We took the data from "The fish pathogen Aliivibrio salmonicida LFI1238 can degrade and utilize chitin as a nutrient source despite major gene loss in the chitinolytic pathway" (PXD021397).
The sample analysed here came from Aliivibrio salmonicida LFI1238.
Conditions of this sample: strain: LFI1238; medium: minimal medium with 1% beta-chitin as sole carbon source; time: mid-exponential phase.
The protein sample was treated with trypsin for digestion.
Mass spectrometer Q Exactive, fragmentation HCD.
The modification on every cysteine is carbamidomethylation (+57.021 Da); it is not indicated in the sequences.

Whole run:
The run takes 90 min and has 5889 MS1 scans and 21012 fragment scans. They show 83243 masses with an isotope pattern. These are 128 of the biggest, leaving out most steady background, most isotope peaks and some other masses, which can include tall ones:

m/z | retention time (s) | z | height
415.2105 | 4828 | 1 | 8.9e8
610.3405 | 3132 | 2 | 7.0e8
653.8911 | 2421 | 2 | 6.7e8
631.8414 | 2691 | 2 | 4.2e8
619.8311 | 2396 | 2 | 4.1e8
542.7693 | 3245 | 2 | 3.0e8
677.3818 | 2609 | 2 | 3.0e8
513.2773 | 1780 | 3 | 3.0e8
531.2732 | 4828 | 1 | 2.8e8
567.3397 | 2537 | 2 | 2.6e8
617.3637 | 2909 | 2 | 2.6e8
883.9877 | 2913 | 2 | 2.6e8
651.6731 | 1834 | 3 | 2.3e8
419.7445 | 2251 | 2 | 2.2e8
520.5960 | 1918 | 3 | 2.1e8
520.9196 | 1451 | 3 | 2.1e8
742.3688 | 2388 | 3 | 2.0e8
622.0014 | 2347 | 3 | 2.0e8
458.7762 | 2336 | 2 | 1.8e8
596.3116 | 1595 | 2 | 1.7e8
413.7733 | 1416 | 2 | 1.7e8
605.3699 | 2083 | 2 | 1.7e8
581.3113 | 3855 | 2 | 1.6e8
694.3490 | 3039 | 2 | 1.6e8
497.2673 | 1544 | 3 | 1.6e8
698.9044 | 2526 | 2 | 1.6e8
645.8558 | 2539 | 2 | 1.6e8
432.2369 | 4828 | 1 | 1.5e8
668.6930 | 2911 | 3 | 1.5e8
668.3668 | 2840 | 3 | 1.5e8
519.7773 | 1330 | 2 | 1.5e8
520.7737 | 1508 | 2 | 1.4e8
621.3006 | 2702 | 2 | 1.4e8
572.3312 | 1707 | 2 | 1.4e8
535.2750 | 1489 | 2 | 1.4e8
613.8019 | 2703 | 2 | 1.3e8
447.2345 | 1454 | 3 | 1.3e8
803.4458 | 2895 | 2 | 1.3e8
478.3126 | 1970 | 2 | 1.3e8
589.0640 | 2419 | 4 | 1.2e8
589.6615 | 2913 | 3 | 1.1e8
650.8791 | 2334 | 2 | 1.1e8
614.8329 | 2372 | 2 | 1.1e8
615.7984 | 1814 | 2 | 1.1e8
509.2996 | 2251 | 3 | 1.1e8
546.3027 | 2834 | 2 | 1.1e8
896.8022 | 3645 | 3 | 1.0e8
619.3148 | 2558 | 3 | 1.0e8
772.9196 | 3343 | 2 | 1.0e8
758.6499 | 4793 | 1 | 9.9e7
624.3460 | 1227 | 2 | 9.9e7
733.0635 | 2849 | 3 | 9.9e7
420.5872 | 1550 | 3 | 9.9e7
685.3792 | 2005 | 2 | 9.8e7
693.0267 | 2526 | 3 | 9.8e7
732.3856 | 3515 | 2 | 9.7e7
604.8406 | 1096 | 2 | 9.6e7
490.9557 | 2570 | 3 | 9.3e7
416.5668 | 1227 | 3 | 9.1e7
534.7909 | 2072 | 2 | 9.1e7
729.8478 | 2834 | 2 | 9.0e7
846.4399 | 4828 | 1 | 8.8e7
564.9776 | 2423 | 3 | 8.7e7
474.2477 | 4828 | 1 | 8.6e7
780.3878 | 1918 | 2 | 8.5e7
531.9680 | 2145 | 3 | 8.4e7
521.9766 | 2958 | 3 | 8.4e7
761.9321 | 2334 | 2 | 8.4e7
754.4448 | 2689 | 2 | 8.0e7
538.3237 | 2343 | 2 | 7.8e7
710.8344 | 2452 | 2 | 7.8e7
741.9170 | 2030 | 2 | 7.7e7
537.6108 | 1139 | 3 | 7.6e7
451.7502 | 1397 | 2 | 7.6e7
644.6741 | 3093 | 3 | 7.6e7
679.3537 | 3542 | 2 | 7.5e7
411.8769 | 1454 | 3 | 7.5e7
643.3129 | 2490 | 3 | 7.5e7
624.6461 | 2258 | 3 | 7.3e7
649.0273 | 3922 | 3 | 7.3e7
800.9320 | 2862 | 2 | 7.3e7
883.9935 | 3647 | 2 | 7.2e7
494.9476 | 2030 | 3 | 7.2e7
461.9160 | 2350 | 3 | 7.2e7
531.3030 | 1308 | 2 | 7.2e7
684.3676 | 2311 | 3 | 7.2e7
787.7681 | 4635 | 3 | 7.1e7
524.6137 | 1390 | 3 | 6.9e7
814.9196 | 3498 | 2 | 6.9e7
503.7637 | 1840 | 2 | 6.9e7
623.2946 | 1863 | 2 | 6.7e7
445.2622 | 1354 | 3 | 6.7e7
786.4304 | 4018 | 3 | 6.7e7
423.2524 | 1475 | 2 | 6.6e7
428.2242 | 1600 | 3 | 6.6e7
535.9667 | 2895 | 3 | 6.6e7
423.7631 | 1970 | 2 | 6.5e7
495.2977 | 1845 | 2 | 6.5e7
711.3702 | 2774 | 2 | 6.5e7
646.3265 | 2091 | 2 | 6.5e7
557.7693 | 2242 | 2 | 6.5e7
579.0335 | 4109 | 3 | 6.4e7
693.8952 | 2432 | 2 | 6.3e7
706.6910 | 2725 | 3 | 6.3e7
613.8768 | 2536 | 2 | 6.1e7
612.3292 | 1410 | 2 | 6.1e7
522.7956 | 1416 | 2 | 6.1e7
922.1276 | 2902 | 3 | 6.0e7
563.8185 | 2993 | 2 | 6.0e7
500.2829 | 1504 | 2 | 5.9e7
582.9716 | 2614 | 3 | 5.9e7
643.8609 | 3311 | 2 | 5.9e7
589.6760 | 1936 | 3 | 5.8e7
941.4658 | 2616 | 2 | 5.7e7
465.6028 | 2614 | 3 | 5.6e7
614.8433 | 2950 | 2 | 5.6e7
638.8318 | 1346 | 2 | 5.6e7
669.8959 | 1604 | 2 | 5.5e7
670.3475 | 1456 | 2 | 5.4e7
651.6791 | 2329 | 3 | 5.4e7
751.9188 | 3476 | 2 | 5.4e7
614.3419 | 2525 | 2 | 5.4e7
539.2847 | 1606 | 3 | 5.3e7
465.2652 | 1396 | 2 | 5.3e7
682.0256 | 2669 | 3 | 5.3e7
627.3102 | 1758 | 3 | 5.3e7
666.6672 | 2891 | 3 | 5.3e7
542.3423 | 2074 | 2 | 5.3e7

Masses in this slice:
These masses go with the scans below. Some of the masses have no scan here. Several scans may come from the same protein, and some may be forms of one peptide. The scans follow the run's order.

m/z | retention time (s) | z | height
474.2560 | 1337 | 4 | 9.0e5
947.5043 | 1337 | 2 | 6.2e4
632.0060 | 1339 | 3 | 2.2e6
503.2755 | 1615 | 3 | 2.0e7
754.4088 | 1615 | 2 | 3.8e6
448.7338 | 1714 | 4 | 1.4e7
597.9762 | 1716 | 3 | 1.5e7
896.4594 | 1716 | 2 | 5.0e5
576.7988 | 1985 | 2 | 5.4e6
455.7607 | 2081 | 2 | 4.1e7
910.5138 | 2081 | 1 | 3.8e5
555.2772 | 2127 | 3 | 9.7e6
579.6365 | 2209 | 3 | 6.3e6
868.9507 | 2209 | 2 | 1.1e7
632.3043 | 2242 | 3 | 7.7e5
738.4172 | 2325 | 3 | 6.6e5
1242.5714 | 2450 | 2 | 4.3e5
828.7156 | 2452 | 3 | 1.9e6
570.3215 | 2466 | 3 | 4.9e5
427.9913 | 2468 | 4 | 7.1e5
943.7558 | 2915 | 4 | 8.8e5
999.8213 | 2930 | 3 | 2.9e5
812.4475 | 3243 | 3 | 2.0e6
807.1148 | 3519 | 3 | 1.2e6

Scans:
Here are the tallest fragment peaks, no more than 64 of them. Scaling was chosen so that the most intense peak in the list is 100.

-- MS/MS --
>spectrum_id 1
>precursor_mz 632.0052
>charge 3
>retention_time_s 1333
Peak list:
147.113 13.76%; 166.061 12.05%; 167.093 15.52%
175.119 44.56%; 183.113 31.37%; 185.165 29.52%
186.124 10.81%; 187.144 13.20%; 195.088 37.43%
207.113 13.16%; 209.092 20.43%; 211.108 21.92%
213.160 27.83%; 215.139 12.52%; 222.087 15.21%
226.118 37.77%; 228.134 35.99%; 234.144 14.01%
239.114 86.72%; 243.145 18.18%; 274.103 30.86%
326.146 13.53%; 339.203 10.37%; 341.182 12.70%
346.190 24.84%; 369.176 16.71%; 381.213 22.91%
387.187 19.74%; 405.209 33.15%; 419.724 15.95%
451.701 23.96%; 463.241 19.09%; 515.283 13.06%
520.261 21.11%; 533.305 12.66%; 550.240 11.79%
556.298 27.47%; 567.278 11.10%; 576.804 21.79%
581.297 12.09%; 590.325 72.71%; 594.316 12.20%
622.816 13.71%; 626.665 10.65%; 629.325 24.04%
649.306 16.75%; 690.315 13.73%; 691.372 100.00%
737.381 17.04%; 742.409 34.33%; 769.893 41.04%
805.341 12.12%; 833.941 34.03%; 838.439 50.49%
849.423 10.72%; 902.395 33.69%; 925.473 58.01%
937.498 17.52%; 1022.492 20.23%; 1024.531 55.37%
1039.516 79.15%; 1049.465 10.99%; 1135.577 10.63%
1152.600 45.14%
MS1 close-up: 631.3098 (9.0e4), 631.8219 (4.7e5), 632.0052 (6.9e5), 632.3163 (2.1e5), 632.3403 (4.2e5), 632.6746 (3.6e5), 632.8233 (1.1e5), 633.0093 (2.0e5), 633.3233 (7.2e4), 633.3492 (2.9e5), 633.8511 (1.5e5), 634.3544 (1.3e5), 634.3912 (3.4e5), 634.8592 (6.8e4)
Call: LNKGDTILNSFTGKTER
Estimated probability: 0.99
Next best: none close
Protein: Elongation factor G (fusA, B6ENH1)
Peak labels:
  175.119 y1
  186.124 internal KG
  187.144 internal TI-CO
  211.108 b2-NH3
  215.139 internal TI
  228.134 b2
  243.145 internal NK
  274.103 internal GDT
  339.203 b3-NH3
  346.190 y6(2+)
  387.187 internal GDTI
  405.209 y3
  419.724 y7(2+)
  463.241 y8(2+)
  520.261 y9(2+)
  533.305 y4
  556.298 y15(3+)
  576.804 y10(2+)
  590.325 y5
  629.325 b6
  691.372 y6
  742.409 b7
  769.893 y14(2+)
  833.941 y15(2+)
  838.439 y7
  925.473 y8
  1022.492 y9-NH3
  1039.516 y9
  1135.577 y10-NH3
  1152.600 y10
Probably co-isolated: THSSLGLADFSK (2+), giving y1 147.113, y2 234.144, b2 239.114, b3 326.146, y3 381.213, y5 567.278, y7 737.381, y9 937.498, y10 1024.531

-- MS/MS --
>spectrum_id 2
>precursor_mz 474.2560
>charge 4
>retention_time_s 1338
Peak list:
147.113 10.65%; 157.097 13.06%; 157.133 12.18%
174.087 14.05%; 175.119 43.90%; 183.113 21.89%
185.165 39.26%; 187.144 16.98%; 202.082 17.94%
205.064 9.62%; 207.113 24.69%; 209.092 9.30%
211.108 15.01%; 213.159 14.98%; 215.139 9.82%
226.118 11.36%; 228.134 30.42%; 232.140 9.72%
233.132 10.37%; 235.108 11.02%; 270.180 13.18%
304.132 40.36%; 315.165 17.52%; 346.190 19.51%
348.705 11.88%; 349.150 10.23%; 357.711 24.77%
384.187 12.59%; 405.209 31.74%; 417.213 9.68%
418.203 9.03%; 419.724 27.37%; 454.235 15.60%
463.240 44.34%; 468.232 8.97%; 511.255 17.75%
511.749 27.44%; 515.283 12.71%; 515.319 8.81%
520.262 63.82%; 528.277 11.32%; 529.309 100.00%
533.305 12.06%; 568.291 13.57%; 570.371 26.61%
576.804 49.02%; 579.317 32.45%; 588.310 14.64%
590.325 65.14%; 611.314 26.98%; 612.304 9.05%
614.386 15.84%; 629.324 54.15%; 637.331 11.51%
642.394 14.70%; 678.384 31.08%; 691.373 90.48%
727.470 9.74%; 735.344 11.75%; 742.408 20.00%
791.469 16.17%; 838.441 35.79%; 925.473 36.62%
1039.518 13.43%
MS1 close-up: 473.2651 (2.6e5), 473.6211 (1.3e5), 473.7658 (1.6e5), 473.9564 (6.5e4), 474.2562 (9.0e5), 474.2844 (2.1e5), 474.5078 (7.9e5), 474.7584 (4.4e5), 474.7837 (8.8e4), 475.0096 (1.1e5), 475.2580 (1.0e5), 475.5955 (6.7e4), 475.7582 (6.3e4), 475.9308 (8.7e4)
Same neutral mass as scan 1, in a different charge state and at about the same time. Shared peaks include scan 1's y6(2+), y7, y7(2+), y8, y8(2+), y9, y9(2+) and y10(2+).
Call: LNKGDTILNSFTGKTER
Estimated probability: 0.99
Next best: none close
Protein: Elongation factor G (fusA, B6ENH1)
Peak labels:
  174.087 internal NS-CO
  175.119 y1
  187.144 internal TI-CO
  202.082 internal NS
  207.113 internal SF-CO
  211.108 b2-NH3
  215.139 internal TI
  228.134 b2
  235.108 internal SF
  315.165 b6(2+)
  346.190 y6(2+)
  349.150 internal NSF
  405.209 y3
  419.724 y7(2+)
  454.235 y8-H2O(2+)
  463.240 y8(2+)
  511.255 b5-NH3
  511.749 y9-NH3(2+)
  520.262 y9(2+)
  528.277 b5
  533.305 y4
  568.291 y10-NH3(2+)
  576.804 y10(2+)
  590.325 y5
  611.314 b6-H2O
  612.304 b6-NH3
  629.324 b6
  691.373 y6
  742.408 b7
  838.441 y7
  925.473 y8
  1039.518 y9
Probably co-isolated: GVIVAM[Oxidation]TLK (2+), giving y1 147.113, b2 157.097, b3 270.180, y5 579.317, y6 678.384, y7 791.469

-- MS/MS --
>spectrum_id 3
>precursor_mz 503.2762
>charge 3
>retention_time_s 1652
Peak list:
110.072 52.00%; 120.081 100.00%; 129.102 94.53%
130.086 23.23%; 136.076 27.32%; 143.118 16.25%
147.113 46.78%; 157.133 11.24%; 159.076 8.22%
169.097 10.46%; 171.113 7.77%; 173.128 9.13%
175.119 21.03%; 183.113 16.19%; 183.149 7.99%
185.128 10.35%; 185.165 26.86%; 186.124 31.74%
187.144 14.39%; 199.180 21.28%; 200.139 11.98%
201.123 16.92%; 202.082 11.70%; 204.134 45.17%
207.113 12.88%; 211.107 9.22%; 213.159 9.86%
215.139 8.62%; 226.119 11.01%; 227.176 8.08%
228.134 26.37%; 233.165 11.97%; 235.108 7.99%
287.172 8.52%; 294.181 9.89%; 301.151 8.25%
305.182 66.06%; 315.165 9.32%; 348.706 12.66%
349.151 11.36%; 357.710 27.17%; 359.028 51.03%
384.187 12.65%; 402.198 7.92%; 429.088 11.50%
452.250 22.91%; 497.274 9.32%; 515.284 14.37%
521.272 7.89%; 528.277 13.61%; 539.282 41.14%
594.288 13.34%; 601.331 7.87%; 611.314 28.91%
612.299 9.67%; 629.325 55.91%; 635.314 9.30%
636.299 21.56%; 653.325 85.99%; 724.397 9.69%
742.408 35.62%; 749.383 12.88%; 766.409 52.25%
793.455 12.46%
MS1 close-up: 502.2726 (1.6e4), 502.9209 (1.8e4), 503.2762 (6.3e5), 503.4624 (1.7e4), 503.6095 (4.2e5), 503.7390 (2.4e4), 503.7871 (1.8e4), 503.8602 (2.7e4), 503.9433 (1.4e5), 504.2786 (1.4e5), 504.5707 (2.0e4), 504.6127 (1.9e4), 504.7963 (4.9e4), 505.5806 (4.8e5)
Compared with scan 1, this peptide measures about 386.19 Da lighter. The peaks in common include that scan's b2, b6 and b7. Shifted by that mass: that scan's y4 to 147.113 (y1 here), y5 to 204.134 (y2 here), y6 to 305.182 (y3 here), y7 to 452.250 (y4 here), y8 to 539.282 (y5 here).
Call: LNKGDTILNSFTGK
Estimated probability: 0.99
Next best: none close
Protein: Elongation factor G (fusA, B6ENH1)
Peak labels:
  120.081 imm F
  129.102 y1-H2O
  130.086 y1-NH3
  147.113 y1
  159.076 internal TG
  186.124 y2-H2O
  187.144 internal TI-CO
  199.180 internal IL-CO
  200.139 a2
  202.082 internal NS
  204.134 y2
  207.113 internal SF-CO
  211.107 b2-NH3
  215.139 internal TI
  227.176 internal IL
  228.134 b2
  235.108 internal SF
  287.172 y3-H2O
  301.151 internal KGD
  305.182 y3
  315.165 b6(2+)
  349.151 internal NSF
  402.198 internal KGDT
  452.250 y4
  497.274 p-H2O(3+)
  521.272 y5-H2O
  528.277 b5
  539.282 y5
  601.331 a6
  611.314 b6-H2O
  612.299 b6-NH3
  629.325 b6
  635.314 y6-H2O
  636.299 y6-NH3
  653.325 y6
  724.397 b7-H2O
  742.408 b7
  749.383 y7-NH3
  766.409 y7

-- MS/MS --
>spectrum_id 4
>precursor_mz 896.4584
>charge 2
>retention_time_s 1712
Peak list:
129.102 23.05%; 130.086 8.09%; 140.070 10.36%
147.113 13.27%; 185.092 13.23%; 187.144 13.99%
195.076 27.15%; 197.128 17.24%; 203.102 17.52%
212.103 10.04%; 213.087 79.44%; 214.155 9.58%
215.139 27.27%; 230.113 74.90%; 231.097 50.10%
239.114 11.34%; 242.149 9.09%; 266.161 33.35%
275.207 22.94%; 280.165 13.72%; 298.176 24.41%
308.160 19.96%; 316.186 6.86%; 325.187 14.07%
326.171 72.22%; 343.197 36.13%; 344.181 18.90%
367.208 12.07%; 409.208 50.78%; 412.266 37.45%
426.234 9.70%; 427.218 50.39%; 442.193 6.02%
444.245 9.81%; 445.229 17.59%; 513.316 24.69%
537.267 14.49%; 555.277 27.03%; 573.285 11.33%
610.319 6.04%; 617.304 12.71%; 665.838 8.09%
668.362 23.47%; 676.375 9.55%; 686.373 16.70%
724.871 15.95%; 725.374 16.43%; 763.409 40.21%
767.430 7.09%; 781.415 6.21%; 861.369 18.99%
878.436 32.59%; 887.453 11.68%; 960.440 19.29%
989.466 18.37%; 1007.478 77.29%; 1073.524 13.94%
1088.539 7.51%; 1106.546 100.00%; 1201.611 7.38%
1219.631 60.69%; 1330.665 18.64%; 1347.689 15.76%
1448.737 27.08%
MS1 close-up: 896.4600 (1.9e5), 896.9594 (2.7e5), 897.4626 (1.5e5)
Call: ETITQLVEDSYTHKK
Estimated probability: 0.99
Next best: none close
Protein: Elongation factor G (fusA, B6ENH1)
Peak labels:
  129.102 y1-H2O
  130.086 y1-NH3
  147.113 y1
  187.144 internal TI-CO
  197.128 internal TI-H2O
  203.102 a2
  212.103 internal TQ-H2O
  213.087 b2-H2O
  214.155 internal QL-CO
  215.139 internal TI
  230.113 internal TQ
  231.097 b2
  239.114 internal TH
  242.149 internal QL
  266.161 internal HK
  275.207 y2
  316.186 a3
  325.187 internal ITQ-H2O
  326.171 b3-H2O
  343.197 internal ITQ
  344.181 b3
  367.208 internal THK
  412.266 y3
  427.218 b4-H2O
  444.245 internal TITQ
  445.229 b4
  513.316 y4
  555.277 b5-H2O
  573.285 b5
  610.319 y10(2+)
  665.838 y11-NH3(2+)
  668.362 b6-H2O
  676.375 y5
  686.373 b6
  724.871 y12(2+)
  725.374 y12(2+) 13C
  763.409 y6
  767.430 b7-H2O
  781.415 y13(2+)
  878.436 y7
  887.453 p-H2O(2+)
  989.466 y8-H2O
  1007.478 y8
  1088.539 y9-H2O
  1106.546 y9
  1201.611 y10-H2O
  1219.631 y10
  1330.665 y11-NH3
  1347.689 y11
  1448.737 y12

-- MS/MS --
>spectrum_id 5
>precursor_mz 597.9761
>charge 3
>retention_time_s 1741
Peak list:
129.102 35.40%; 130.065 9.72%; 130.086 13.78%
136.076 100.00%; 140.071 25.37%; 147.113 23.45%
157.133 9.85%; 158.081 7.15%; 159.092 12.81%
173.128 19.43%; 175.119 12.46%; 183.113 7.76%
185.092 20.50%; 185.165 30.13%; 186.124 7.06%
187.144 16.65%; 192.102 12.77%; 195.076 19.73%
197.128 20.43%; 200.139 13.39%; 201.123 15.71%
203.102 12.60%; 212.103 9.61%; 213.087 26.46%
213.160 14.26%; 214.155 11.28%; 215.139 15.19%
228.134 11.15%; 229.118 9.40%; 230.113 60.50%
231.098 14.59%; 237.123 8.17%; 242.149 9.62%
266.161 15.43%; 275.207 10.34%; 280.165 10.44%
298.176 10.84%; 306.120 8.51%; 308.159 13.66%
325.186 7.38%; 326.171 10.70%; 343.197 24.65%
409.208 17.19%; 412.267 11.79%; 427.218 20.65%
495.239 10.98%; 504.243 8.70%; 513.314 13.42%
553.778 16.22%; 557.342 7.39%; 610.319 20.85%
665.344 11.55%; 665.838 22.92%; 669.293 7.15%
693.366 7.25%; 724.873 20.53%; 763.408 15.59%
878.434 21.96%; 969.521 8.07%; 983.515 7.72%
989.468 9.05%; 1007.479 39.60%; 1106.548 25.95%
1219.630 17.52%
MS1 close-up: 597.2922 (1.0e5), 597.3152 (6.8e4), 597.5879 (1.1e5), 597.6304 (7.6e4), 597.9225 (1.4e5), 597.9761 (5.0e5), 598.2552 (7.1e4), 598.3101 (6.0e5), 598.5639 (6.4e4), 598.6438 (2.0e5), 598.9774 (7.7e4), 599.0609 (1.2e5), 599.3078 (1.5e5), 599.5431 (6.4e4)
Same neutral mass as scan 4, at another charge and at about the same time. Shared peaks include that scan's y4, y6, y7, y8, y9, y10, y10(2+) and y12(2+).
Call: ETITQLVEDSYTHKK
Estimated probability: 0.99
Next best: none close
Protein: Elongation factor G (fusA, B6ENH1)
Peak labels:
  129.102 y1-H2O
  130.086 y1-NH3
  136.076 imm Y
  147.113 y1
  185.165 internal LV-CO
  187.144 internal TI-CO
  197.128 internal TI-H2O
  201.123 internal VE-CO
  203.102 a2
  212.103 internal TQ-H2O
  213.087 b2-H2O
  213.160 internal LV
  214.155 internal QL-CO
  215.139 internal TI
  229.118 internal VE
  230.113 internal TQ
  231.098 b2
  242.149 internal QL
  266.161 internal HK
  275.207 y2
  325.186 internal ITQ-H2O
  326.171 b3-H2O
  343.197 internal ITQ
  412.267 y3
  427.218 b4-H2O
  495.239 y8-H2O(2+)
  504.243 y8(2+)
  513.314 y4
  553.778 y9(2+)
  610.319 y10(2+)
  665.344 y11-H2O(2+)
  665.838 y11-NH3(2+)
  724.873 y12(2+)
  763.408 y6
  878.434 y7
  989.468 y8-H2O
  1007.479 y8
  1106.548 y9
  1219.630 y10

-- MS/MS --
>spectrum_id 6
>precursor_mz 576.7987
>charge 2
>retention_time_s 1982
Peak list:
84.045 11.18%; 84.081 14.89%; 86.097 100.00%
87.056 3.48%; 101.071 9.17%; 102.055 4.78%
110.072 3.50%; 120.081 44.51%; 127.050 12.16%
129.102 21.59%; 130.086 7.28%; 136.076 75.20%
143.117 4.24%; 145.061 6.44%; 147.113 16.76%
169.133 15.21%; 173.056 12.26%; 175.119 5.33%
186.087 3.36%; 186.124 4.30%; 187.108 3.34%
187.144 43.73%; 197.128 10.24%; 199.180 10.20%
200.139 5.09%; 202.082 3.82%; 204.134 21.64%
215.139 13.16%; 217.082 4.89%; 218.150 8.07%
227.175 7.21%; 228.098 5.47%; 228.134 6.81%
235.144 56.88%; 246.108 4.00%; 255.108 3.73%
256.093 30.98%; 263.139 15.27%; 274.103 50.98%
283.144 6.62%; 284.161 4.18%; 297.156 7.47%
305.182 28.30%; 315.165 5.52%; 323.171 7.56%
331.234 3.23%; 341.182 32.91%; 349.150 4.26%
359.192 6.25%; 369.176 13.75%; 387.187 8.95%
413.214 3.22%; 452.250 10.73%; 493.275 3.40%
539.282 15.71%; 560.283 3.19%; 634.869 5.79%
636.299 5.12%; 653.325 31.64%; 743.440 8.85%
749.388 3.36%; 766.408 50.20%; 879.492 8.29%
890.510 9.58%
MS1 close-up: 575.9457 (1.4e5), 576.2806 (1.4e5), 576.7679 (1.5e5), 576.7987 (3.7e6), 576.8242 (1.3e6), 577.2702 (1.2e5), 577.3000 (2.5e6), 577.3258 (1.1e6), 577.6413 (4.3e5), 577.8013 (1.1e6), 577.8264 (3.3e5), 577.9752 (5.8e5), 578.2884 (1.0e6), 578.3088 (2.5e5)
Against scan 3, the neutral mass is about 355.22 Da lighter. Recurring here: scan 3's y1, y2, y3, y4, y5, y6 and y7. Shifted by that mass: that scan's b5 to 173.056 (b2 here), b6 to 274.103 (b3 here), b7 to 387.187 (b4 here).
Call: GDTILNSFTGK
Estimated probability: 0.99
Next best: none close
Protein: Elongation factor G (fusA, B6ENH1)
Peak labels:
  84.081 imm K-NH3
  86.097 imm L/I
  87.056 imm N
  120.081 imm F
  129.102 y1-H2O
  130.086 y1-NH3
  145.061 a2
  147.113 y1
  173.056 b2
  186.124 y2-H2O
  187.108 y2-NH3
  187.144 internal TI-CO
  197.128 internal TI-H2O
  199.180 internal IL-CO
  200.139 internal LN-CO
  202.082 internal NS
  204.134 y2
  215.139 internal TI
  217.082 internal DT
  227.175 internal IL
  228.134 internal LN
  246.108 a3
  256.093 b3-H2O
  274.103 b3
  297.156 internal LNS-H2O
  305.182 y3
  315.165 internal LNS
  349.150 internal NSF
  359.192 a4
  369.176 b4-H2O
  387.187 b4
  452.250 y4
  539.282 y5
  636.299 y6-NH3
  653.325 y6
  749.388 y7-NH3
  766.408 y7
  879.492 y8

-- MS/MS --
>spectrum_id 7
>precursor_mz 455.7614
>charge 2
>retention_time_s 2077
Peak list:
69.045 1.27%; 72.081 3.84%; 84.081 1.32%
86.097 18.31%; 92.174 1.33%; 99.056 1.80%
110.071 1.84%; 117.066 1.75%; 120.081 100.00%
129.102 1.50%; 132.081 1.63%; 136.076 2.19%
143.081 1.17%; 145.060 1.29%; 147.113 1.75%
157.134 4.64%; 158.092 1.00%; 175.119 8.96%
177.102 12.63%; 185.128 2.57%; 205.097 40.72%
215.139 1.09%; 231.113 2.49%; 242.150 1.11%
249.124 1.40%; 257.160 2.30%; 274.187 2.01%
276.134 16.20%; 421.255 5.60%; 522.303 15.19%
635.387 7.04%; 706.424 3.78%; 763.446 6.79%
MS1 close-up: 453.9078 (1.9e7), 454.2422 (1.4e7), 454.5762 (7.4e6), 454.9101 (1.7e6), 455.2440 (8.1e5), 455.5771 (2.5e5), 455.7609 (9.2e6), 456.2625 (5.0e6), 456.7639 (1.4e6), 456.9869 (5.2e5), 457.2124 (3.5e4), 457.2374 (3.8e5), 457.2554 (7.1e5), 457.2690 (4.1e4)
Call: FGALTFVR
Estimated probability: 0.99
Next best: none close
Protein: Elongation factor G (fusA, B6ENH1)
Peak labels:
  72.081 imm V
  86.097 imm L/I
  120.081 imm F
  157.134 internal AL-CO
  158.092 y1-NH3
  175.119 y1
  177.102 a2
  185.128 internal AL
  205.097 b2
  215.139 internal LT
  231.113 internal TF-H2O
  242.150 internal GAL
  249.124 internal TF
  257.160 y2-NH3
  274.187 y2
  276.134 b3
  421.255 y3
  522.303 y4
  635.387 y5
  706.424 y6
  763.446 y7

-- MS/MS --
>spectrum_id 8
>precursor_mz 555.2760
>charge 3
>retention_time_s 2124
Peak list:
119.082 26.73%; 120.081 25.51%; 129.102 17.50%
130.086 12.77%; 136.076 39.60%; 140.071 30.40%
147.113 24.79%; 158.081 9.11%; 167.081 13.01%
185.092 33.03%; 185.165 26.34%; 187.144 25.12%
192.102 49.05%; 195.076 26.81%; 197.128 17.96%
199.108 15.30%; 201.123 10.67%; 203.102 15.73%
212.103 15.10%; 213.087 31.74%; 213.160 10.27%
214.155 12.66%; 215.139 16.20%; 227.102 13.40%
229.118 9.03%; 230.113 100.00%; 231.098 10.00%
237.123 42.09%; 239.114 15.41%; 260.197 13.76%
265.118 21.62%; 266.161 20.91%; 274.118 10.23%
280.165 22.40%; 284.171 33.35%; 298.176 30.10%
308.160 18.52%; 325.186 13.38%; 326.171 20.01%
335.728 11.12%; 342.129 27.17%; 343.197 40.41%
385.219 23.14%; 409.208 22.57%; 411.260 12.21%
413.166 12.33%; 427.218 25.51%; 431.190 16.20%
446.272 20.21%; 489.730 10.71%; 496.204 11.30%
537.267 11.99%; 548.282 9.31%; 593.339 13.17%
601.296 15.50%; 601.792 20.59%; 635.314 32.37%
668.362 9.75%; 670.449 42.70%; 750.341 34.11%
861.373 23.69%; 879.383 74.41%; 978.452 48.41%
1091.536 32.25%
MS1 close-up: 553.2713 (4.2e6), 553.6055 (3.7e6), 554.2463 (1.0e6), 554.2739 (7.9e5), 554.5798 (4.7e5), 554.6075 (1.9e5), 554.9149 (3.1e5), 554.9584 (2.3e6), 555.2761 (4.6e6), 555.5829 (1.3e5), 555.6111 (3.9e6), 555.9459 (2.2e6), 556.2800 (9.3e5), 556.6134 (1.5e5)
Relative to scan 4, this peptide measures about 128.10 Da lighter. Shared peaks include that scan's b2 and y1. Moved by the same mass: that scan's y3 to 284.171 (y2 here), y4 to 385.219 (y3 here), y5 to 548.282 (y4 here), y6 to 635.314 (y5 here), y7 to 750.341 (y6 here).
Call: ETITQLVEDSYTHK
Estimated probability: 0.99
Next best: none close
Protein: Elongation factor G (fusA, B6ENH1)
Peak labels:
  129.102 y1-H2O
  130.086 y1-NH3
  136.076 imm Y
  147.113 y1
  203.102 a2
  213.087 b2-H2O
  231.098 b2
  266.161 y2-H2O
  284.171 y2
  325.186 internal ITQ-H2O
  326.171 b3-H2O
  343.197 internal ITQ
  385.219 y3
  427.218 b4-H2O
  431.190 y7-H2O(2+)
  489.730 y8(2+)
  537.267 y9-H2O(2+)
  548.282 y4
  601.296 y10-H2O(2+)
  601.792 y10-NH3(2+)
  635.314 y5
  668.362 b6-H2O
  750.341 y6
  861.373 y7-H2O
  879.383 y7
  978.452 y8
  1091.536 y9

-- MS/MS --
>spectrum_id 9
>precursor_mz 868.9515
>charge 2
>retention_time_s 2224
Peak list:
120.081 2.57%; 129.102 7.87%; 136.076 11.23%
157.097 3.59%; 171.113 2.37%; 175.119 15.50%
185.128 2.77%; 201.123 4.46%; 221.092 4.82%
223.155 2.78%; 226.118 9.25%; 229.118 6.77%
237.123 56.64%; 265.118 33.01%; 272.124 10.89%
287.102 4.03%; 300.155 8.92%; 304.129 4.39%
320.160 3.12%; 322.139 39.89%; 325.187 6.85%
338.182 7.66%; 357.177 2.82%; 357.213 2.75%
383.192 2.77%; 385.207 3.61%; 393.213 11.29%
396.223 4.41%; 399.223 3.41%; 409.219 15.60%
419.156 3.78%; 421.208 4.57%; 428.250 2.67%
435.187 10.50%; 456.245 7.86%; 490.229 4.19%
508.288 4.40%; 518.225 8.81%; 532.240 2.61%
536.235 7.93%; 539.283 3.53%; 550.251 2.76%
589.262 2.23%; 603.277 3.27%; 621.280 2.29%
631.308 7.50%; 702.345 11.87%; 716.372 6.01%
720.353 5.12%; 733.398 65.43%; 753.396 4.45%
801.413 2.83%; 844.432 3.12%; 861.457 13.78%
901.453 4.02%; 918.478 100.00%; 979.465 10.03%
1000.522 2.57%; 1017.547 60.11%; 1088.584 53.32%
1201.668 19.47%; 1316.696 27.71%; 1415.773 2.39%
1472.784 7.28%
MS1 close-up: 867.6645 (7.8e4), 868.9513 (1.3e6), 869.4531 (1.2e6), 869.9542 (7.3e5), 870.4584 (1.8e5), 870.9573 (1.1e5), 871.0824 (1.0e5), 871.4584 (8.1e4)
Call: TYGVDLAVGQPQVAYR
Estimated probability: 0.99
Next best: none close
Protein: Elongation factor G (fusA, B6ENH1)
Peak labels:
  129.102 internal GV-CO
  136.076 imm Y
  157.097 internal GV
  171.113 internal AV
  175.119 y1
  185.128 internal LA
  201.123 internal DL-CO
  221.092 internal YG
  226.118 internal QP
  229.118 internal DL
  237.123 a2
  265.118 b2
  272.124 internal GVD
  300.155 internal DLA
  304.129 b3-H2O
  320.160 internal YGV
  322.139 b3
  325.187 internal PQV
  338.182 y2
  385.207 internal GVDL
  393.213 a4
  396.223 internal PQVA
  399.223 internal VDLA
  409.219 y3
  421.208 b4
  435.187 internal YGVD
  508.288 y4
  518.225 b5-H2O
  536.235 b5
  631.308 b6-H2O
  702.345 b7-H2O
  716.372 y6-NH3
  720.353 b7
  733.398 y6
  801.413 b8-H2O
  844.432 y7-NH3
  861.457 y7
  901.453 y8-NH3
  918.478 y8
  1000.522 y9-NH3
  1017.547 y9
  1088.584 y10
  1201.668 y11
  1316.696 y12
  1415.773 y13
  1472.784 y14

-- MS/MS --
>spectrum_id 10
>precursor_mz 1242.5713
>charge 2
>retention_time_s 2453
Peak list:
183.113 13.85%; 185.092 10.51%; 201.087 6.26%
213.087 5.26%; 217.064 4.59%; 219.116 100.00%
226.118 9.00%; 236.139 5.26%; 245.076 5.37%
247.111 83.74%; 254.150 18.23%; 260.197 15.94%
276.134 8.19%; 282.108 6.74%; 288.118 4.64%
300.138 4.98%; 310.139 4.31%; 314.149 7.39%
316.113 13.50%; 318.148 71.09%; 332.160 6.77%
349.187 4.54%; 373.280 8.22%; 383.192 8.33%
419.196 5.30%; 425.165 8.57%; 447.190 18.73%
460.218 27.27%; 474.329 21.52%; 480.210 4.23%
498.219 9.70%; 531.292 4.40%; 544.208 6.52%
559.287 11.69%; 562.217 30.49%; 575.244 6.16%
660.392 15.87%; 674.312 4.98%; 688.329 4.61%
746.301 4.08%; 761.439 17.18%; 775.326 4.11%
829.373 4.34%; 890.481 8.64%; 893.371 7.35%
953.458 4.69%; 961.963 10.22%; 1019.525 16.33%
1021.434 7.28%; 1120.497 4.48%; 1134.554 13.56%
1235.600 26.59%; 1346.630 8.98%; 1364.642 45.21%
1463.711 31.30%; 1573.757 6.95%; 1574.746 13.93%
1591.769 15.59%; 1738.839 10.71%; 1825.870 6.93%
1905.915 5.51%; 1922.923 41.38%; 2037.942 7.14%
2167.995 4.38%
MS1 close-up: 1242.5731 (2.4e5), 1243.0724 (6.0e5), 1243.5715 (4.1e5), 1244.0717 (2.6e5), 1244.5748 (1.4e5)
Call: M[Oxidation]VAEDPSFQVETDEETGETILK
Estimated probability: 0.99
Next best: none close
Protein: Elongation factor G (fusA, B6ENH1)
Peak labels:
  183.113 b2-CH4SO
  185.092 internal PS
  201.087 internal AE
  213.087 internal DP
  219.116 a2
  245.076 internal ED
  247.111 b2
  254.150 b3-CH4SO
  260.197 y2
  276.134 internal FQ
  288.118 internal ETG
  300.138 b3-H2O
  314.149 internal PSF-H2O
  316.113 internal AED
  318.148 b3
  332.160 internal PSF
  373.280 y3
  383.192 b4-CH4SO
  419.196 a4
  447.190 b4
  460.218 internal PSFQ
  474.329 y4
  498.219 b5-CH4SO
  544.208 b5-H2O
  559.287 internal PSFQV
  562.217 b5
  660.392 y6
  674.312 y12-NH3(2+)
  688.329 internal PSFQVE
  746.301 b7
  761.439 y7
  829.373 b8-CH4SO
  890.481 y8
  893.371 b8
  953.458 y17-NH3(2+)
  961.963 y17(2+)
  1019.525 y9
  1021.434 b9
  1120.497 b10
  1134.554 y10
  1235.600 y11
  1346.630 y12-H2O
  1364.642 y12
  1463.711 y13
  1573.757 y14-H2O
  1574.746 y14-NH3
  1591.769 y14
  1738.839 y15
  1825.870 y16
  1922.923 y17
  2037.942 y18

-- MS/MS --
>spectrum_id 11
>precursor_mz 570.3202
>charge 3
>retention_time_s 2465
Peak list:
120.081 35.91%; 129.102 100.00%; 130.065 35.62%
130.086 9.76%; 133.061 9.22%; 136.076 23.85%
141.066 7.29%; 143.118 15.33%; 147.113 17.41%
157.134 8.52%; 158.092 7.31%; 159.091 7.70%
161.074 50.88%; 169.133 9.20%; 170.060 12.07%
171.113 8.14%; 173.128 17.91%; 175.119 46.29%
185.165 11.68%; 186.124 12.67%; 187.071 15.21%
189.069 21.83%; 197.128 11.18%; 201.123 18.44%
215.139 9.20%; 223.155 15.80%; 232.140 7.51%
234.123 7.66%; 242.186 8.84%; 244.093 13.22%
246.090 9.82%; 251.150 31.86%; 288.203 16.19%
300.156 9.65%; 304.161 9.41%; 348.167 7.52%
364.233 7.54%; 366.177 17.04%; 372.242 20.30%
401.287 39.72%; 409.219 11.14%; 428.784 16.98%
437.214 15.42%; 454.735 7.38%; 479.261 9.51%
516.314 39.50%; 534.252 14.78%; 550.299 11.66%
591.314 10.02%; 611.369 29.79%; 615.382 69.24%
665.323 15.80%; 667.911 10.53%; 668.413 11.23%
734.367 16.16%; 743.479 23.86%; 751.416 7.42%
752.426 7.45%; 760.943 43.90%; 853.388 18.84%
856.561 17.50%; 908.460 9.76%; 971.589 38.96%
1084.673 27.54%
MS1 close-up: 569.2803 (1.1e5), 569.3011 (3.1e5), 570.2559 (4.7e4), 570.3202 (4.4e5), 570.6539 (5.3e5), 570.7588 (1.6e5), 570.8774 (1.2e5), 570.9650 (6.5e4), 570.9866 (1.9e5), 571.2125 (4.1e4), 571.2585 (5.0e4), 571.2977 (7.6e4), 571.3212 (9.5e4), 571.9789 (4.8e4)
Call: GMGELHLDIKVDILR
Estimated probability: 0.99
Next best: none close
Protein: Elongation factor G (fusA, B6ENH1)
Peak labels:
  158.092 y1-NH3
  161.074 a2
  175.119 y1
  187.071 internal GE
  189.069 b2
  223.155 internal LH-CO
  242.186 internal IK
  246.090 b3
  251.150 internal LH
  288.203 y2
  300.156 internal GEL
  364.233 internal LHL
  366.177 internal HLD
  372.242 y6(2+)
  401.287 y3
  428.784 y7(2+)
  437.214 internal GELH
  479.261 internal LHLD
  516.314 y4
  611.369 y10(2+)
  615.382 y5
  667.911 y11(2+)
  668.413 y11(2+) 13C
  743.479 y6
  752.426 y13-NH3(2+)
  760.943 y13(2+)
  853.388 b8
  856.561 y7
  971.589 y8
  1084.673 y9

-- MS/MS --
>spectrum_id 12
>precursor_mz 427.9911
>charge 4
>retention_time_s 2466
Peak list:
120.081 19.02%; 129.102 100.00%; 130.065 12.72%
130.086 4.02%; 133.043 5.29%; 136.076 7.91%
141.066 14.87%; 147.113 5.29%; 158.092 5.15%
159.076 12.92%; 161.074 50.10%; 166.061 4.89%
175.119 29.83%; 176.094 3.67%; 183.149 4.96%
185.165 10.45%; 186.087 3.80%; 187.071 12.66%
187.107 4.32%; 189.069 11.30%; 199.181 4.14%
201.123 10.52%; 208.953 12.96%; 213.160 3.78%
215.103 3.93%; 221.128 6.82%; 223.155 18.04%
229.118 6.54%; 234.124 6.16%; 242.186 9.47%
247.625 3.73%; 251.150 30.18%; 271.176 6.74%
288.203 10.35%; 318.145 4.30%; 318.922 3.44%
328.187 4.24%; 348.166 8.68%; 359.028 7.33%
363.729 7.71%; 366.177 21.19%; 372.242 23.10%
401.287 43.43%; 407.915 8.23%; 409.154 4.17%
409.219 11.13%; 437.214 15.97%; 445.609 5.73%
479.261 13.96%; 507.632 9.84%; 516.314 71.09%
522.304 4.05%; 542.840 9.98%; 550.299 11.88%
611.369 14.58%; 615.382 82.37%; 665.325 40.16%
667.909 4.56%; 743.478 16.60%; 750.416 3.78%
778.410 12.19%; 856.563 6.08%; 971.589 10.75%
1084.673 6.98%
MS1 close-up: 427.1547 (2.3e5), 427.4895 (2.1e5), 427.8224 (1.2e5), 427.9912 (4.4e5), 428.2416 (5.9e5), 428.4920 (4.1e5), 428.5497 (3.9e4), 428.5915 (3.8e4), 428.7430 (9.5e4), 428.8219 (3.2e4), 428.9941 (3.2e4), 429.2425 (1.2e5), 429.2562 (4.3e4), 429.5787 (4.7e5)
Same neutral mass as scan 11, in a different charge state and at about the same time. Recurring here: that scan's y5, y6, y6(2+), y7, y8, y9, y10(2+) and y11(2+).
Call: GMGELHLDIKVDILR
Estimated probability: 0.99
Next best: none close
Protein: Elongation factor G (fusA, B6ENH1)
Peak labels:
  158.092 y1-NH3
  159.076 internal GE-CO
  161.074 a2
  175.119 y1
  187.071 internal GE
  187.107 internal VD-CO
  189.069 b2
  201.123 internal LD-CO
  215.103 internal VD
  223.155 internal LH-CO
  229.118 internal LD
  242.186 internal IK
  251.150 internal LH
  271.176 y2-NH3
  288.203 y2
  328.187 internal VDI
  363.729 y6-NH3(2+)
  366.177 internal HLD
  372.242 y6(2+)
  401.287 y3
  407.915 y10(3+)
  437.214 internal GELH
  445.609 y11(3+)
  479.261 internal LHLD
  507.632 y13(3+)
  516.314 y4
  542.840 y9(2+)
  611.369 y10(2+)
  615.382 y5
  667.909 y11(2+)
  743.478 y6
  856.563 y7
  971.589 y8
  1084.673 y9

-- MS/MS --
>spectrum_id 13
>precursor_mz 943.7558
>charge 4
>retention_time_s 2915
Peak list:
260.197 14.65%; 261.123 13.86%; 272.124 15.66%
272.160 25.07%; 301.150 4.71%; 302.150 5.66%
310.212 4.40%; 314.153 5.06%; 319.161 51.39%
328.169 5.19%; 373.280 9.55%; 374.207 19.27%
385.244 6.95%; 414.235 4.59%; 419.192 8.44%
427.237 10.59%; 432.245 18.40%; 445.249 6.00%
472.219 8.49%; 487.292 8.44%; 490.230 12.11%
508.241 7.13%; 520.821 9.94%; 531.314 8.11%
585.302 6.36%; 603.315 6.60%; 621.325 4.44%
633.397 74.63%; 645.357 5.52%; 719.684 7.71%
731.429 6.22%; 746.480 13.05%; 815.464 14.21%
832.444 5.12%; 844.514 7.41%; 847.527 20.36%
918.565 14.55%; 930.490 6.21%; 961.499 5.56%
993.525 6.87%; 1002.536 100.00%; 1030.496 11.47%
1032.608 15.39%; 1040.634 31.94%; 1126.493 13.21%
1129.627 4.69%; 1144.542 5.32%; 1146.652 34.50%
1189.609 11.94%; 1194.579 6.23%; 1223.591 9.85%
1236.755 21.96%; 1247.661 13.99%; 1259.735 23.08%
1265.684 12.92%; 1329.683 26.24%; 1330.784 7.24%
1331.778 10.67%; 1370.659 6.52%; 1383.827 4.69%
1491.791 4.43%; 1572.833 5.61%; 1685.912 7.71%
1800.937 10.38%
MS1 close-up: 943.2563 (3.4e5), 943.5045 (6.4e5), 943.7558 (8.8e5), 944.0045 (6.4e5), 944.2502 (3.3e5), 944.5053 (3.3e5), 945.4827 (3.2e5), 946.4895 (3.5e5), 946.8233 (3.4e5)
Call: NVQTGHTLCDPKHEVTLEPMVFPVPVISISVTPK as its M+2 isotope
Estimated probability: 0.85
Next best: none close
Protein: Elongation factor G (fusA, B6ENH1)
Peak labels:
  310.212 internal PVI
  328.169 internal PMV
  520.821 y10(2+)
  531.314 y5
  719.684 b19(3+)
  731.429 y7
  844.514 y8
  1030.496 b18(2+)
  1040.634 y10
  1126.493 b10
  1144.542 b20(2+)
  1236.755 y12
  1383.827 y13

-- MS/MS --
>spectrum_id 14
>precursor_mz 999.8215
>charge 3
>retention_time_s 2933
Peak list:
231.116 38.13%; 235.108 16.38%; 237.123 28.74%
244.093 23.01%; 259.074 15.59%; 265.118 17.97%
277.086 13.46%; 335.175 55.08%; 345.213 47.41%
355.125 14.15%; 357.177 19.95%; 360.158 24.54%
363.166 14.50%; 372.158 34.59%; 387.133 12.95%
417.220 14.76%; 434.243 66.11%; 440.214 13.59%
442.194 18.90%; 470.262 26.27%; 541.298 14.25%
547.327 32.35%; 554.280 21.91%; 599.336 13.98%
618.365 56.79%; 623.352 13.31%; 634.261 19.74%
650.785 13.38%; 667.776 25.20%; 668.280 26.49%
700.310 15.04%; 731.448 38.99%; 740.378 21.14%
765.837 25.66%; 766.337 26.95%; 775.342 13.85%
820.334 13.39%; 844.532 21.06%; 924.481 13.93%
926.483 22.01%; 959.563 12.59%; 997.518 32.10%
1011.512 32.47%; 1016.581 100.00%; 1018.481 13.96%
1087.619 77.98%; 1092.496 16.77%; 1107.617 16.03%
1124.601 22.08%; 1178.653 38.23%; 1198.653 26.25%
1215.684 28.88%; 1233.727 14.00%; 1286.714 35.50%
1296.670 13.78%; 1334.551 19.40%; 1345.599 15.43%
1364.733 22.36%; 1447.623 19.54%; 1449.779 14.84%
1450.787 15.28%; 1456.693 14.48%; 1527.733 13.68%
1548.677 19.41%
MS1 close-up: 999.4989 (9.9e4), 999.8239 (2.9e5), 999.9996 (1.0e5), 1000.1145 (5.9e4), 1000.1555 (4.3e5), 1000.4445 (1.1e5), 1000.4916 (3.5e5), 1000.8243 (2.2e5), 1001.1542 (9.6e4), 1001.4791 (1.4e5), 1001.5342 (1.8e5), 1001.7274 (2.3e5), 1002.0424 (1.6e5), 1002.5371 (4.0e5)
Call: MVEM[Oxidation]QANDRNELTYAQAGDIIAIVGMK
Estimated probability: 0.99
Next best: none close
Protein: Elongation factor G (fusA, B6ENH1)
Peak labels:
  231.116 b2
  235.108 internal YA
  237.123 internal TY-CO
  244.093 internal NE
  259.074 internal EM[Oxidation]-H2O
  265.118 internal TY
  277.086 internal EM[Oxidation]
  335.175 y3
  357.177 internal NEL
  360.158 b3
  363.166 internal YAQ
  417.220 y4-NH3
  434.243 y4
  547.327 y5
  599.336 y12-H2O(2+)
  618.365 y6
  667.776 b11(2+)
  668.280 b11(2+) 13C
  731.448 y7
  765.837 b13-H2O(2+)
  766.337 b13-NH3(2+)
  820.334 b7
  844.532 y8
  959.563 y9
  1016.581 y10
  1087.619 y11
  1198.653 y12-NH3
  1215.684 y12
  1286.714 y13
  1334.551 b11
  1447.623 b12
  1449.779 y14
  1450.787 y14 13C
  1548.677 b13

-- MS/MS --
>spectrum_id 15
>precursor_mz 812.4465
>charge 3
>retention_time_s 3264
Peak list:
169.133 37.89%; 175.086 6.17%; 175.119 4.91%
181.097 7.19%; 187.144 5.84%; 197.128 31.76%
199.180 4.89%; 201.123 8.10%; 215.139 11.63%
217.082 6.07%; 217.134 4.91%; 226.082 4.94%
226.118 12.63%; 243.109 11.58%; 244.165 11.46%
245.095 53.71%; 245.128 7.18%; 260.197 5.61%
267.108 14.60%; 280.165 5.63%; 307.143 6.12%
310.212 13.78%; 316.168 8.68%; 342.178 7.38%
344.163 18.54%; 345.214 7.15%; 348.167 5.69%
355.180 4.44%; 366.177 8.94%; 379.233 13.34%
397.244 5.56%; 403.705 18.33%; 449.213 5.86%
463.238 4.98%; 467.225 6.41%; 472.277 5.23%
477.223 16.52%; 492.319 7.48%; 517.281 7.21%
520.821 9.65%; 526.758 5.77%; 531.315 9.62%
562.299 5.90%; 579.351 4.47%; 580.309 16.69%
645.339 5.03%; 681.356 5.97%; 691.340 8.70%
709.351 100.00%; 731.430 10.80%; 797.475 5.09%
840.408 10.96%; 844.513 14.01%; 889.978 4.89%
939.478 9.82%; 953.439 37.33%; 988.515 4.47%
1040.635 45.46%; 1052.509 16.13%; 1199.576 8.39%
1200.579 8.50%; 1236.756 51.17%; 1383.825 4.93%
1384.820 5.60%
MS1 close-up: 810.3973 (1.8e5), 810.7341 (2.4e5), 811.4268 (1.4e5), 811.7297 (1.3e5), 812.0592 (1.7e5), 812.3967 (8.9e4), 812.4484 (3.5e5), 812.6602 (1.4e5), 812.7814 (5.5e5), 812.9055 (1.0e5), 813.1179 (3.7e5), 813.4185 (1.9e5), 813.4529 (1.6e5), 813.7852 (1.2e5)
Call: HEVTLEPM[Oxidation]VFPVPVISISVTPK
Estimated probability: 0.99
Next best: none close
Protein: Elongation factor G (fusA, B6ENH1)
Peak labels:
  169.133 internal PV-CO
  187.144 internal TL-CO
  197.128 internal PV
  201.123 internal VT
  215.139 internal TL
  217.134 internal FP-CO
  244.165 y2
  245.095 internal PM[Oxidation]
  245.128 internal FP
  267.108 b2
  310.212 internal PVI
  344.163 internal PM[Oxidation]V
  345.214 y3
  348.167 b3-H2O
  355.180 b6(2+)
  366.177 b3
  397.244 internal PVIS
  403.705 b7(2+)
  449.213 b4-H2O
  467.225 b4
  477.223 b8(2+)
  520.821 y10(2+)
  526.758 b9(2+)
  531.315 y5
  562.299 b5-H2O
  580.309 b5
  681.356 a6
  691.340 b6-H2O
  709.351 b6
  731.430 y7
  844.513 y8
  953.439 b8
  988.515 b9-CH4SO
  1040.635 y10
  1052.509 b9
  1199.576 b10
  1200.579 b10 13C
  1236.756 y12
  1383.825 y13
  1384.820 y13 13C

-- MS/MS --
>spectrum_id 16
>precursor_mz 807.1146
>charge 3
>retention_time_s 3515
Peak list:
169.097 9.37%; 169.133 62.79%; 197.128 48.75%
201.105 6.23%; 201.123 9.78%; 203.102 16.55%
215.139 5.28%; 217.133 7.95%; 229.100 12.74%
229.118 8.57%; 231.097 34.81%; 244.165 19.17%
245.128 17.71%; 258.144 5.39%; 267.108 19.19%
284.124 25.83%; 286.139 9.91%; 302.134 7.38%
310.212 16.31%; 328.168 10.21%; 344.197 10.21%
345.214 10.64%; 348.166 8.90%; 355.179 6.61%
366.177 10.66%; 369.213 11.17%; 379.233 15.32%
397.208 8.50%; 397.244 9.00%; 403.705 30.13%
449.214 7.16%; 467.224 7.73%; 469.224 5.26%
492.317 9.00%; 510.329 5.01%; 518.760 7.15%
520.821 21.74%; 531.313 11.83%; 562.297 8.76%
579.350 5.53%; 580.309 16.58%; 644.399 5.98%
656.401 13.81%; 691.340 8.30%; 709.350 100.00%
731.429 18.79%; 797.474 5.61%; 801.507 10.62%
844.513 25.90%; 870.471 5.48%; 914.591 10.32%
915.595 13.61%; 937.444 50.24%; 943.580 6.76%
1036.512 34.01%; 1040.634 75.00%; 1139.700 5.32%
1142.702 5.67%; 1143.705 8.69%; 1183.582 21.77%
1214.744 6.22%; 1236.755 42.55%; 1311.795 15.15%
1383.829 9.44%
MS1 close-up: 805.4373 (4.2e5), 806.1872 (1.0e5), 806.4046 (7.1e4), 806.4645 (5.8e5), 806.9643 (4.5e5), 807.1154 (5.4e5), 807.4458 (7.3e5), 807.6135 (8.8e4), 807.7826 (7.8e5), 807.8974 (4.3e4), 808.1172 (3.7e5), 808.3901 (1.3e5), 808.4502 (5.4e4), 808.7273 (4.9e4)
Relative to scan 15, the neutral mass is about 16.00 Da lighter. Recurring here: scan 15's y3, y5, y7, y8, y10, y10(2+), y12 and y13. Shifted by that mass, divided by the ion's charge: scan 15's b8 to 937.444, b8(2+) to 469.224, b9 to 1036.512, b9(2+) to 518.760, b10 to 1183.582.
Call: HEVTLEPMVFPVPVISISVTPK
Estimated probability: 0.99
Next best: none close
Protein: Elongation factor G (fusA, B6ENH1)
Peak labels:
  169.133 internal PV-CO
  197.128 internal PV
  201.105 internal PM-CO
  201.123 internal VT
  215.139 internal TL
  217.133 internal FP-CO
  229.100 internal PM
  229.118 internal EV
  244.165 y2
  245.128 internal FP
  267.108 b2
  310.212 internal PVI
  328.168 internal PMV
  344.197 internal VFP
  345.214 y3
  348.166 b3-H2O
  355.179 b6(2+)
  366.177 b3
  397.244 internal PVIS
  403.705 b7(2+)
  449.214 b4-H2O
  467.224 b4
  469.224 b8(2+)
  510.329 internal PVISI
  518.760 b9(2+)
  520.821 y10(2+)
  531.313 y5
  562.297 b5-H2O
  580.309 b5
  644.399 y6
  691.340 b6-H2O
  709.350 b6
  731.429 y7
  844.513 y8
  937.444 b8
  943.580 y9
  1036.512 b9
  1040.634 y10
  1139.700 y11
  1183.582 b10
  1236.755 y12
  1383.829 y13

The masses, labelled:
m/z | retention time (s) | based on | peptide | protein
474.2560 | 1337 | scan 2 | LNKGDTILNSFTGKTER | fusA
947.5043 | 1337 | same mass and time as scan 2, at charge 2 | LNKGDTILNSFTGKTER | fusA
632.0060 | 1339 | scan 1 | LNKGDTILNSFTGKTER | fusA
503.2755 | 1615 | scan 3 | LNKGDTILNSFTGK | fusA
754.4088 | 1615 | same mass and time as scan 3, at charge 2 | LNKGDTILNSFTGK | fusA
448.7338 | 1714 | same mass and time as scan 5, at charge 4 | ETITQLVEDSYTHKK | fusA
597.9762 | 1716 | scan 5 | ETITQLVEDSYTHKK | fusA
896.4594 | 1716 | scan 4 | ETITQLVEDSYTHKK | fusA
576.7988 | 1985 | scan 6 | GDTILNSFTGK | fusA
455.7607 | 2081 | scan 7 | FGALTFVR | fusA
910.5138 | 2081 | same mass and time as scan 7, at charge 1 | FGALTFVR | fusA
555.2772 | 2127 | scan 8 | ETITQLVEDSYTHK | fusA
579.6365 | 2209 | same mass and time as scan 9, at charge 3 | TYGVDLAVGQPQVAYR | fusA
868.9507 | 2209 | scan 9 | TYGVDLAVGQPQVAYR | fusA
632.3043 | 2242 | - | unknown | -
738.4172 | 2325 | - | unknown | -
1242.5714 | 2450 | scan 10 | M[Oxidation]VAEDPSFQVETDEETGETILK | fusA
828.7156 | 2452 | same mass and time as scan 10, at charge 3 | M[Oxidation]VAEDPSFQVETDEETGETILK | fusA
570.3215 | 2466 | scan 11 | GMGELHLDIKVDILR | fusA
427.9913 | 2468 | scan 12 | GMGELHLDIKVDILR | fusA
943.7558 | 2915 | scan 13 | NVQTGHTLCDPKHEVTLEPMVFPVPVISISVTPK as its M+2 isotope | fusA
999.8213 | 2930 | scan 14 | MVEM[Oxidation]QANDRNELTYAQAGDIIAIVGMK | fusA
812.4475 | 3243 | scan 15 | HEVTLEPM[Oxidation]VFPVPVISISVTPK | fusA
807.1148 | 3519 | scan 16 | HEVTLEPMVFPVPVISISVTPK | fusA

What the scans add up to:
- Scans 1, 2, 3, 4, 5, 6, 7, 8, 9, 10, 11, 12, 13, 14, 15 and 16: 12 peptides of Elongation factor G (fusA, B6ENH1). These scans cover residues 319-326, 332-348, 352-412, 427-463 and 465-495 of its 694 residues.